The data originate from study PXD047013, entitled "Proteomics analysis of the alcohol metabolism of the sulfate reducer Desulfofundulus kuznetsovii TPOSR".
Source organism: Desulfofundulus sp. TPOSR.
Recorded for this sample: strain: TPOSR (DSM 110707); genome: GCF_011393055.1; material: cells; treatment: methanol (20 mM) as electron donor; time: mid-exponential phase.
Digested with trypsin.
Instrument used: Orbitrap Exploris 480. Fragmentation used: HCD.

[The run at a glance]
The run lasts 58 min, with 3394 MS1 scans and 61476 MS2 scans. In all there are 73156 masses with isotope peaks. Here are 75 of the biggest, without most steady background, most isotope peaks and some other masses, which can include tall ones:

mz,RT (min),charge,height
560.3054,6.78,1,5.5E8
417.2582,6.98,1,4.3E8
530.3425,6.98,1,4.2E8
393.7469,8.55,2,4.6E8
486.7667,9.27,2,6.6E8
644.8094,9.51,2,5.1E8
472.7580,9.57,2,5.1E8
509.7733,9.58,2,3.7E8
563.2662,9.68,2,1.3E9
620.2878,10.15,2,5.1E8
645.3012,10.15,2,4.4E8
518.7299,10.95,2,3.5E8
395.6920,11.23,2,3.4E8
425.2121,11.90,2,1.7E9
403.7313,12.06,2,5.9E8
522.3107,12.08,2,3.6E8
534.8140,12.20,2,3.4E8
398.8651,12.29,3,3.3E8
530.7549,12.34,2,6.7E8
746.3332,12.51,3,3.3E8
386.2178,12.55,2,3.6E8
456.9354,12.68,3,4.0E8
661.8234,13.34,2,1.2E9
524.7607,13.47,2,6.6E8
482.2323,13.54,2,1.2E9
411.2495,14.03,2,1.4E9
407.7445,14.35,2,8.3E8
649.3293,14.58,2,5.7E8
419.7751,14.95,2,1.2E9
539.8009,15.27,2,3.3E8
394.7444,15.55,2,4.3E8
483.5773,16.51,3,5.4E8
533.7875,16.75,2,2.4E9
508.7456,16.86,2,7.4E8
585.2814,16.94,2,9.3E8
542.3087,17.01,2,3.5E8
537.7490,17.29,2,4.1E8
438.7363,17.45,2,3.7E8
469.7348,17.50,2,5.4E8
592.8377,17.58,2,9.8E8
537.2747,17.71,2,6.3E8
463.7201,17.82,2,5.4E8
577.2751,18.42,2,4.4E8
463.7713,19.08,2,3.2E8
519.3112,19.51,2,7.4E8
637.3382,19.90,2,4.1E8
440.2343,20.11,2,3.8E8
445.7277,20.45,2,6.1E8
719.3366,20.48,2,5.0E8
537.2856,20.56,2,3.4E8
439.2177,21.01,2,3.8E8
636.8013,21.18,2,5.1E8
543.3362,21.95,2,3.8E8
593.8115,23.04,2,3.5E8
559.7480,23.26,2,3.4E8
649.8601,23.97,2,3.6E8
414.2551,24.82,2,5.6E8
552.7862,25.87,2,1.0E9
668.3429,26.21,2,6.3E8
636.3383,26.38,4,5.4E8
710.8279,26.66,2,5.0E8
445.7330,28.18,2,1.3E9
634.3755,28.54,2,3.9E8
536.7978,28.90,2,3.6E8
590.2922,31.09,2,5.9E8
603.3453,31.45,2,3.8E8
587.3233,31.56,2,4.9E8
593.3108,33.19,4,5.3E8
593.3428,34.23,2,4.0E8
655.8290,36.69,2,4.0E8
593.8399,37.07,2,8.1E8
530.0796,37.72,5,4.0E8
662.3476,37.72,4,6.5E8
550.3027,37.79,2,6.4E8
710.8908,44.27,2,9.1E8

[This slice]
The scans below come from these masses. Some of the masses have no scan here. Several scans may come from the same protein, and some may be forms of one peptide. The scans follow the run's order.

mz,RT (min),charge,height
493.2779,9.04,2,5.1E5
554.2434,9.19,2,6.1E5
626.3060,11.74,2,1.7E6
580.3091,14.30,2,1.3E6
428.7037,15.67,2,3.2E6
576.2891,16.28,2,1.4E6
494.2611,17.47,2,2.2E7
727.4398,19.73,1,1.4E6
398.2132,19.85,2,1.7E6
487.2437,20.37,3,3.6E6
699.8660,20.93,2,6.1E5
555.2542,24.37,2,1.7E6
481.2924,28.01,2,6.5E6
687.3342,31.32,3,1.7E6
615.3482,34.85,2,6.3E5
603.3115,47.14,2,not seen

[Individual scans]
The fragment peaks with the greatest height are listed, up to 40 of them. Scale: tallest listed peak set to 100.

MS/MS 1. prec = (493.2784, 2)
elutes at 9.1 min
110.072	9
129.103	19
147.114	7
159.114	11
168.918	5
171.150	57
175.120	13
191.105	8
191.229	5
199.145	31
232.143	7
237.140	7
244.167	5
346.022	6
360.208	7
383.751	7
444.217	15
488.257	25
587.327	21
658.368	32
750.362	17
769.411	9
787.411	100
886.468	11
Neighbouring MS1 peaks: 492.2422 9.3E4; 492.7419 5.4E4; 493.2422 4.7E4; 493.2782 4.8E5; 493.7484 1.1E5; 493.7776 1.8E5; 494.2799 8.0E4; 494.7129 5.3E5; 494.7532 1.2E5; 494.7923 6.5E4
Assignment: VVEAVQQGR [0.99]
From: endopeptidase La (SAMN02745219_03050, A0A1M6L4L8, Desulfofundulus thermosubterraneus)
Matched peaks: 175.120 -> y1, 232.143 -> y2, 360.208 -> y3, 488.257 -> y4, 587.327 -> y5, 658.368 -> y6, 787.411 -> y7, 886.468 -> y8, 199.145 -> b2, 769.411 -> y7-H2O, 171.150 -> a2

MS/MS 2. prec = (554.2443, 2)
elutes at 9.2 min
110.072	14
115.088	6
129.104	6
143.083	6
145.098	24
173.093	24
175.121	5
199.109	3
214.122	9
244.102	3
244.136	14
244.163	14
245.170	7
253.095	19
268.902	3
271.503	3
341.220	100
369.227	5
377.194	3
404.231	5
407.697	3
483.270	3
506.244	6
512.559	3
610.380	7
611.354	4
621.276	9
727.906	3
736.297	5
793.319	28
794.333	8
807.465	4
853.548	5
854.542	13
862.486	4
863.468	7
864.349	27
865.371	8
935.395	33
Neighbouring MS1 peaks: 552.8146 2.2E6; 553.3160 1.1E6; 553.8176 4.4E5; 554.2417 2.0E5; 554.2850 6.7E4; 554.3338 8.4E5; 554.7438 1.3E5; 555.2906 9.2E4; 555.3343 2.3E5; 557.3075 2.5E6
Assignment: TAAAGDDEMAR [0.99]
From: Adenosylcobinamide kinase (SAMN02745219_00359, A0A1M6B9N3, Desulfofundulus thermosubterraneus)
Matched peaks: 175.121 -> y1, 377.194 -> y3, 506.244 -> y4, 621.276 -> y5, 736.297 -> y6, 793.319 -> y7, 864.349 -> y8, 935.395 -> y9, 173.093 -> b2, 145.098 -> a2, 214.122 -> internal AAA

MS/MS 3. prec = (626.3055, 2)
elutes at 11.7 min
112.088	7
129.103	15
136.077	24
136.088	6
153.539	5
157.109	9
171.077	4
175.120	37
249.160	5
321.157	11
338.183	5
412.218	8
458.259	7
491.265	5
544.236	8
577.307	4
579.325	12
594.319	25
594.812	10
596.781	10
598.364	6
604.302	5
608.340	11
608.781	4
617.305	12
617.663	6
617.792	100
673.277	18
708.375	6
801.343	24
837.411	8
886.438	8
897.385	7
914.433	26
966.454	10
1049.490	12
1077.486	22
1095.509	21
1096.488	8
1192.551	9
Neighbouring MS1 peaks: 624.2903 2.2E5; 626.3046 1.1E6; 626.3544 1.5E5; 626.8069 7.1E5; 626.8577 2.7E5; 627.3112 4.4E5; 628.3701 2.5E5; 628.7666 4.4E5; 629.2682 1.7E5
Assignment: REEEEQLYR [0.99]
From: Transposase (GFC01_08165, A0A6N7IQ98, Desulfofundulus thermobenzoicus)
Matched peaks: 175.120 -> y1, 338.183 -> y2, 579.325 -> y4, 708.375 -> y5, 837.411 -> y6, 966.454 -> y7, 1095.509 -> y8, 544.236 -> b4, 673.277 -> b5, 801.343 -> b6, 914.433 -> b7, 1077.486 -> b8, 157.109 -> y1-H2O, 321.157 -> y2-NH3, 897.385 -> b7-NH3, 1049.490 -> a8, 617.305 -> precursor-H2O^2, 617.792 -> precursor-NH3^2, 112.088 -> immonium R-NH3, 136.077 -> immonium Y

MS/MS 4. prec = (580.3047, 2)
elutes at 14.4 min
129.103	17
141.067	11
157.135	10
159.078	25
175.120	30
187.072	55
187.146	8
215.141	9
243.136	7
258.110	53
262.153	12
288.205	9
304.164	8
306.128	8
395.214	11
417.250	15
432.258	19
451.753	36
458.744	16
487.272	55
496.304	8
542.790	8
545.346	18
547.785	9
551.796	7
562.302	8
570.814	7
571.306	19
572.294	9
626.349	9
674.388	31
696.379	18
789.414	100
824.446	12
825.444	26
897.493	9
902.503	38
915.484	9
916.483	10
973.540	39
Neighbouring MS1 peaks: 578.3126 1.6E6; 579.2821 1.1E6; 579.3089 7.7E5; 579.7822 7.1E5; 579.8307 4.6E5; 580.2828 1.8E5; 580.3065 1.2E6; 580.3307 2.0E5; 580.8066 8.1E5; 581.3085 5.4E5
Assignment: GEALDEIKER [0.99]
From: ATP-dependent helicase/nuclease subunit A (addA, A0A1M6H9V7, Desulfofundulus thermosubterraneus)
Matched peaks: 175.120 -> y1, 304.164 -> y2, 432.258 -> y3, 545.346 -> y4, 674.388 -> y5, 789.414 -> y6, 395.214 -> y6^2, 902.503 -> y7, 451.753 -> y7^2, 973.540 -> y8, 487.272 -> y8^2, 551.796 -> y9^2, 187.072 -> b2, 258.110 -> b3, 542.790 -> y9-H2O^2, 159.078 -> a2, 571.306 -> precursor-H2O^2, 215.141 -> internal EI-CO, 243.136 -> internal EI

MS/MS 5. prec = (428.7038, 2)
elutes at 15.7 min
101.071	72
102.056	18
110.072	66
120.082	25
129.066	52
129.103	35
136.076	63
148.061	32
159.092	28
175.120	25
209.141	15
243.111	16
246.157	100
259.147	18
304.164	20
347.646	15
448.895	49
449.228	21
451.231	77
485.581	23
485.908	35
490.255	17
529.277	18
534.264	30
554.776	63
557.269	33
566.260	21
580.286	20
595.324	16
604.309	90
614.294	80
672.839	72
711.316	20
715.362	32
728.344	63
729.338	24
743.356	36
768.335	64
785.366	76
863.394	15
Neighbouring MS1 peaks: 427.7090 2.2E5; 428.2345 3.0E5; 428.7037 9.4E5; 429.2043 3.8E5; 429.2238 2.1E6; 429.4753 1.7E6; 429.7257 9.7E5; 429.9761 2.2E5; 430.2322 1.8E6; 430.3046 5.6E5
Assignment: AGNYFRE [0.99]
From: C_GCAxxG_C_C family probable redox protein (SAMN02745219_02990, A0A1M6KWE7, Desulfofundulus thermosubterraneus)
Matched peaks: 148.061 -> y1, 304.164 -> y2, 451.231 -> y3, 614.294 -> y4, 728.344 -> y5, 785.366 -> y6, 129.066 -> b2, 243.111 -> b3, 711.316 -> y5-NH3, 768.335 -> y6-NH3, 101.071 -> a2, 102.056 -> immonium E, 120.082 -> immonium F, 136.076 -> immonium Y

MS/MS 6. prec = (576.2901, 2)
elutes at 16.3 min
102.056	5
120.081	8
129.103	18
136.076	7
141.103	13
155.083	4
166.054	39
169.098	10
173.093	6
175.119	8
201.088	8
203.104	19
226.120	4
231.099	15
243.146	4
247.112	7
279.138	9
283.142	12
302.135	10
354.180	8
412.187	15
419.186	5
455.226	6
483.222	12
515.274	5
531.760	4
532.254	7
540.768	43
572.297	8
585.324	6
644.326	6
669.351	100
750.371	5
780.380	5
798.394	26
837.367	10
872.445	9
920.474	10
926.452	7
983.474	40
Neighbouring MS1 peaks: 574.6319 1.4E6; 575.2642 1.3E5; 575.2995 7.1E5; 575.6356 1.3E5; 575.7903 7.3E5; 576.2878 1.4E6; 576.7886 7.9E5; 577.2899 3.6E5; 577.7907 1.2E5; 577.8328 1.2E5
Assignment: APGQEPGPGWR [0.90]
From: ATP-dependent helicase/nuclease subunit A (addA, A0A1M6H9V7, Desulfofundulus thermosubterraneus)
Matched peaks: 175.119 -> y1, 515.274 -> y4, 572.297 -> y5, 669.351 -> y6, 798.394 -> y7, 926.452 -> y8, 983.474 -> y9, 540.768 -> y10^2, 169.098 -> b2, 226.120 -> b3, 354.180 -> b4, 483.222 -> b5, 780.380 -> y7-H2O, 531.760 -> y10-H2O^2, 532.254 -> y10-NH3^2, 141.103 -> a2, 455.226 -> a5, 155.083 -> internal PG, 283.142 -> internal PGQ, 412.187 -> internal PGQE, 102.056 -> immonium E

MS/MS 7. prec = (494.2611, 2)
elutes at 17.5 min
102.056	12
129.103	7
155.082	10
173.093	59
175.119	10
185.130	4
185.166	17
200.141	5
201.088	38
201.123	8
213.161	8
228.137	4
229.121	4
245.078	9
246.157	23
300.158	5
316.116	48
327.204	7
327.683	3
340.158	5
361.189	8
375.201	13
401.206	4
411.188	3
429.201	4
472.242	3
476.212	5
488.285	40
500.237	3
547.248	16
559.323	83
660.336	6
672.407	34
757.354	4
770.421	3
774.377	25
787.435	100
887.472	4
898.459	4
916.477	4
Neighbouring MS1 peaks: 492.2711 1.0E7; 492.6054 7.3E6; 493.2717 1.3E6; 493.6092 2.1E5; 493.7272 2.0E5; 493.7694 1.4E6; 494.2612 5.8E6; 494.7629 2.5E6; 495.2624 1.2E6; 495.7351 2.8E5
Assignment: AEDLALEAR [0.99]
From: C_GCAxxG_C_C family probable redox protein (SAMN02745219_02990, A0A1M6KWE7, Desulfofundulus thermosubterraneus)
Matched peaks: 175.119 -> y1, 246.157 -> y2, 375.201 -> y3, 488.285 -> y4, 559.323 -> y5, 672.407 -> y6, 787.435 -> y7, 916.477 -> y8, 201.088 -> b2, 316.116 -> b3, 429.201 -> b4, 500.237 -> b5, 411.188 -> b4-H2O, 173.093 -> a2, 401.206 -> a4, 472.242 -> a5, 185.130 -> internal LA, 201.123 -> internal DL-CO, 229.121 -> internal DL, 245.078 -> internal ED, 300.158 -> internal DLA, 102.056 -> immonium E

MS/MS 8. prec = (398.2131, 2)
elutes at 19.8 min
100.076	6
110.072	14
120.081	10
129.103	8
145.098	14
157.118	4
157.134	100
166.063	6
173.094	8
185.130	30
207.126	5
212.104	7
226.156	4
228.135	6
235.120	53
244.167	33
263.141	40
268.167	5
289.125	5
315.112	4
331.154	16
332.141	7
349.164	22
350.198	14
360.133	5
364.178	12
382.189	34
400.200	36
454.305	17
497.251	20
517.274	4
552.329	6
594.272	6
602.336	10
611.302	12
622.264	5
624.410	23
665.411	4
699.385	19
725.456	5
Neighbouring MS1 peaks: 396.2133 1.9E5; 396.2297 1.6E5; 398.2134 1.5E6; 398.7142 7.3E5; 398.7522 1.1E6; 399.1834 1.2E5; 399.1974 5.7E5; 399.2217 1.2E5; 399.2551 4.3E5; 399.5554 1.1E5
Assignment: ALNPHPF [0.95]
From: C_GCAxxG_C_C family probable redox protein (SAMN02745219_02990, A0A1M6KWE7, Desulfofundulus thermosubterraneus)
Matched peaks: 263.141 -> y2, 400.200 -> y3, 497.251 -> y4, 611.302 -> y5, 185.130 -> b2, 382.189 -> y3-H2O, 594.272 -> y5-NH3, 157.134 -> a2, 207.126 -> internal PH-CO, 212.104 -> internal NP, 228.135 -> internal LN, 235.120 -> internal PH, 349.164 -> internal NPH, 110.072 -> immonium H, 120.081 -> immonium F

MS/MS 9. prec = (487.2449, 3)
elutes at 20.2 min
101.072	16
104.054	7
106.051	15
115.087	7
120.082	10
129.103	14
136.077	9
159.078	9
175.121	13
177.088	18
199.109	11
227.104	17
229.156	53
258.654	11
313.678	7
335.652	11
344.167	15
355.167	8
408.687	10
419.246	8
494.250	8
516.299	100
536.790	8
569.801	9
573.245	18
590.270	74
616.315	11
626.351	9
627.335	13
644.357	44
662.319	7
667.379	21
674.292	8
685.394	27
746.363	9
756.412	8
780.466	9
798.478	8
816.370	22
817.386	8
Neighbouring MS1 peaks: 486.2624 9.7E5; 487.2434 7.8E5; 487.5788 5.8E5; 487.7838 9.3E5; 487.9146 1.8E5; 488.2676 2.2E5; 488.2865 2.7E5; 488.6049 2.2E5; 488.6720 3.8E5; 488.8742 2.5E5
Assignment: GDRFNPEQPMLR [0.99]
From: FecR family protein (SAMN02745219_00178, A0A1M6AKB5, Desulfofundulus thermosubterraneus)
Matched peaks: 175.121 -> y1, 419.246 -> y3, 516.299 -> y4, 258.654 -> y4^2, 644.357 -> y5, 590.270 -> b5, 344.167 -> b6^2, 816.370 -> b7, 408.687 -> b7^2, 627.335 -> y5-NH3, 573.245 -> b5-NH3, 335.652 -> b6-NH3^2, 199.109 -> internal PE-CO, 227.104 -> internal PE, 101.072 -> immonium Q, 104.054 -> immonium M, 120.082 -> immonium F

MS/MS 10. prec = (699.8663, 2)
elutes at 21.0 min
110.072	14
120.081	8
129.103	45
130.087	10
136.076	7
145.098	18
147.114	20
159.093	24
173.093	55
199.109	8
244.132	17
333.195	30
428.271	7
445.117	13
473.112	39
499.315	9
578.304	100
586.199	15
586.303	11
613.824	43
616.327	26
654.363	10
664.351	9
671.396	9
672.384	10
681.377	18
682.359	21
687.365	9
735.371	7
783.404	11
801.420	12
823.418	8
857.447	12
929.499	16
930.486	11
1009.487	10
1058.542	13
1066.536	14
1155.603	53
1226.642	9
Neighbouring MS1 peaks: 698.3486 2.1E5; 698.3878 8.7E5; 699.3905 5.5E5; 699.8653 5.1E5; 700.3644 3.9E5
Assignment: TAAPEKNAPWWK [0.99]
From: FecR family protein (SAMN02745219_00178, A0A1M6AKB5, Desulfofundulus thermosubterraneus)
Matched peaks: 147.114 -> y1, 333.195 -> y2, 616.327 -> y4, 687.365 -> y5, 929.499 -> y7, 1058.542 -> y8, 1155.603 -> y9, 578.304 -> y9^2, 1226.642 -> y10, 613.824 -> y10^2, 173.093 -> b2, 244.132 -> b3, 783.404 -> b8, 1066.536 -> b10, 129.103 -> y1-H2O, 130.087 -> y1-NH3, 145.098 -> a2, 159.093 -> immonium W

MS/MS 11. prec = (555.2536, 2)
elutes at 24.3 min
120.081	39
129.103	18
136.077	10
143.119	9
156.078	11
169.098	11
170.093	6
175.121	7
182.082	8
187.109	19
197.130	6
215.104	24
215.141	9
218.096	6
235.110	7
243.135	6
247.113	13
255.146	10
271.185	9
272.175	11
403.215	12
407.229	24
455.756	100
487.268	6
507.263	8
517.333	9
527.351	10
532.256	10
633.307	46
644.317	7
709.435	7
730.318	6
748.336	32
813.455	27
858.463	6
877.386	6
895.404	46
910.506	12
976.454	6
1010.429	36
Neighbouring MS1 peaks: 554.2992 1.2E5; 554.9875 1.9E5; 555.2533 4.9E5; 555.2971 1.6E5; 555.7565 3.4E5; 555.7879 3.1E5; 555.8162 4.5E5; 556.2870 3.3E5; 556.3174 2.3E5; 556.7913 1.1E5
Assignment: VDFDTEMPR [0.99]
From: endopeptidase La (SAMN02745219_03050, A0A1M6L4L8, Desulfofundulus thermosubterraneus)
Matched peaks: 175.121 -> y1, 272.175 -> y2, 403.215 -> y3, 532.256 -> y4, 633.307 -> y5, 748.336 -> y6, 895.404 -> y7, 1010.429 -> y8, 215.104 -> b2, 255.146 -> y2-NH3, 730.318 -> y6-H2O, 877.386 -> y7-H2O, 187.109 -> a2, 120.081 -> immonium F

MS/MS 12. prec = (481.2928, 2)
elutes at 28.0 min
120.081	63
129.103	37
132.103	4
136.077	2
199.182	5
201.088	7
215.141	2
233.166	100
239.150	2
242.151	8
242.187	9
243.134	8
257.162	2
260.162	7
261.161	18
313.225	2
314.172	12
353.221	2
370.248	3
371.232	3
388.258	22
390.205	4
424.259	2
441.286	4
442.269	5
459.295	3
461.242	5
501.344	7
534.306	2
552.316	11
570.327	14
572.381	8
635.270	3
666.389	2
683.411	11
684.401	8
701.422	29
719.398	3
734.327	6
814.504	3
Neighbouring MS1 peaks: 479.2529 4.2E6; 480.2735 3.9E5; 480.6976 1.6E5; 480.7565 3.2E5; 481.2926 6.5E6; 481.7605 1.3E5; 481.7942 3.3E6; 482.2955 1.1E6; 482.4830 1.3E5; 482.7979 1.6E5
Assignment: none found

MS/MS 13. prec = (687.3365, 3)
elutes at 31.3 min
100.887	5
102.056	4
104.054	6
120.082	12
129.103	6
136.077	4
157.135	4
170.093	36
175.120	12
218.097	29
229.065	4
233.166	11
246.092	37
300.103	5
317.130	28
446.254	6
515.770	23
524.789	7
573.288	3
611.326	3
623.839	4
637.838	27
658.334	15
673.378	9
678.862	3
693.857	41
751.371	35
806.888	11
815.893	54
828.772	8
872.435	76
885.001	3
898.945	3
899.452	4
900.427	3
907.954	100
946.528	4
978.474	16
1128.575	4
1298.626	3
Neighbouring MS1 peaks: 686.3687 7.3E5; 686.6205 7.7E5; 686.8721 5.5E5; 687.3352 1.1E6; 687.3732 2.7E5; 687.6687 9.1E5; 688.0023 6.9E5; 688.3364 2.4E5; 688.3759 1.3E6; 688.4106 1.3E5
Assignment: NMALEDAGLDLEQVDRDR [0.90]
From: 3-oxoacyl-[acyl-carrier-protein] synthase 2 (SAMN02745219_01232, A0A1M6EKQ5, Desulfofundulus thermosubterraneus)
Matched peaks: 175.120 -> y1, 446.254 -> y3, 515.770 -> y8^2, 573.288 -> y9^2, 658.334 -> y11^2, 693.857 -> y12^2, 751.371 -> y13^2, 815.893 -> y14^2, 872.435 -> y15^2, 907.954 -> y16^2, 246.092 -> b2, 317.130 -> b3, 900.427 -> y7-NH3, 806.888 -> y14-H2O^2, 898.945 -> y16-H2O^2, 229.065 -> b2-NH3, 300.103 -> b3-NH3, 218.097 -> a2, 102.056 -> immonium E, 104.054 -> immonium M, 899.452 -> y16-H2O^2+i

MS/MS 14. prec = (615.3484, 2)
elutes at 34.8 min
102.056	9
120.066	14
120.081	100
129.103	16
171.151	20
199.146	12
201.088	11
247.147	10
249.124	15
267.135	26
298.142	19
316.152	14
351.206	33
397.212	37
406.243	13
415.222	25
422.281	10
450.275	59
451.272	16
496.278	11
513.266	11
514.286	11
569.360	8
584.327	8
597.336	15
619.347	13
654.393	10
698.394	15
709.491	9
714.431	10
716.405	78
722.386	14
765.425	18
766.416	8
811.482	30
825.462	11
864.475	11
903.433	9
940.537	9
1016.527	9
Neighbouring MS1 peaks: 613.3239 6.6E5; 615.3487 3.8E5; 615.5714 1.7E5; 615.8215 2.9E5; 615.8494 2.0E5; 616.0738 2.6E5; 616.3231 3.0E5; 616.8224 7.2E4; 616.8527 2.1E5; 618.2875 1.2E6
Assignment: VVDTVPPGVVFT [0.99]
From: Formate dehydrogenase (NADP) alpha subunit (SAMN02745219_03250, A0A1M6LVE9, Desulfofundulus thermosubterraneus)
Matched peaks: 120.066 -> y1, 267.135 -> y2, 619.347 -> y6, 716.405 -> y7, 199.146 -> b2, 415.222 -> b4, 514.286 -> b5, 765.425 -> b8, 864.475 -> b9, 102.056 -> y1-H2O, 249.124 -> y2-H2O, 698.394 -> y7-H2O, 397.212 -> b4-H2O, 496.278 -> b5-H2O, 171.151 -> a2, 247.147 -> internal VF, 298.142 -> internal VDT-H2O, 316.152 -> internal VDT, 351.206 -> internal VPPG, 450.275 -> internal PPGVV, 120.081 -> immonium F

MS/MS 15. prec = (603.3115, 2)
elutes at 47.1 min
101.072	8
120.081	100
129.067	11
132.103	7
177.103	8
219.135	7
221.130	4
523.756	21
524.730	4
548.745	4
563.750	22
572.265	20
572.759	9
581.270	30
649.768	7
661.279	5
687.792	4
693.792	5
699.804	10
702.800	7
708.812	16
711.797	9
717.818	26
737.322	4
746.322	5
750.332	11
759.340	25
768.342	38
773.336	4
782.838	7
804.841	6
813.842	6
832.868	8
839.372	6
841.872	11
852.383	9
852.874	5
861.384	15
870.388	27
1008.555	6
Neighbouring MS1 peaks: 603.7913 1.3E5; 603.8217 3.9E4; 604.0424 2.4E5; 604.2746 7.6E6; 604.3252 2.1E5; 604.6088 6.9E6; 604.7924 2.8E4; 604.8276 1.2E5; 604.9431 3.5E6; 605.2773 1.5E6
Assignment: not identified

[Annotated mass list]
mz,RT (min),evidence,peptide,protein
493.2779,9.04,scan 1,VVEAVQQGR,endopeptidase La (A0A1M6L4L8)
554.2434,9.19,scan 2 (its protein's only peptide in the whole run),TAAAGDDEMAR,Adenosylcobinamide kinase (A0A1M6B9N3) (rests on one peptide)
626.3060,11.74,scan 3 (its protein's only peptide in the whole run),REEEEQLYR,Transposase (A0A6N7IQ98) (rests on one peptide)
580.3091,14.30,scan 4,GEALDEIKER,addA
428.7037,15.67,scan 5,AGNYFRE,C_GCAxxG_C_C family probable redox protein (A0A1M6KWE7)
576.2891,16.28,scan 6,APGQEPGPGWR,addA
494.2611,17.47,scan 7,AEDLALEAR,C_GCAxxG_C_C family probable redox protein (A0A1M6KWE7)
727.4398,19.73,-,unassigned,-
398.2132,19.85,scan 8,ALNPHPF,C_GCAxxG_C_C family probable redox protein (A0A1M6KWE7)
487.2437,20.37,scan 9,GDRFNPEQPMLR,FecR family protein (A0A1M6AKB5)
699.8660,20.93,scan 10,TAAPEKNAPWWK,FecR family protein (A0A1M6AKB5)
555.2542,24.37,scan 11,VDFDTEMPR,endopeptidase La (A0A1M6L4L8)
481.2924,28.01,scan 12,unassigned,-
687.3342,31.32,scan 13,NMALEDAGLDLEQVDRDR,3-oxoacyl-[acyl-carrier-protein] synthase 2 (A0A1M6EKQ5)
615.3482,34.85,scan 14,VVDTVPPGVVFT,Formate dehydrogenase (NADP) alpha subunit (A0A1M6LVE9)
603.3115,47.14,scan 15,unassigned,-

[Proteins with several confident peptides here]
- Scans 1 and 11: 2 peptides of endopeptidase La (SAMN02745219_03050, A0A1M6L4L8, Desulfofundulus thermosubterraneus). These scans cover residues 455-463 and 741-749 of its 814 residues.
- Scans 4 and 6: 2 peptides of ATP-dependent helicase/nuclease subunit A (addA, A0A1M6H9V7, Desulfofundulus thermosubterraneus). These scans cover residues 298-307 and 476-486 of its 1304 residues.
- Scans 5, 7 and 8: 3 peptides of C_GCAxxG_C_C family probable redox protein (SAMN02745219_02990, A0A1M6KWE7, Desulfofundulus thermosubterraneus). These scans cover residues 2-10, 13-19 and 109-115 of its 145 residues.
- Scans 9 and 10: 2 peptides of FecR family protein (SAMN02745219_00178, A0A1M6AKB5, Desulfofundulus thermosubterraneus). These scans cover residues 196-207 and 365-376 of its 886 residues.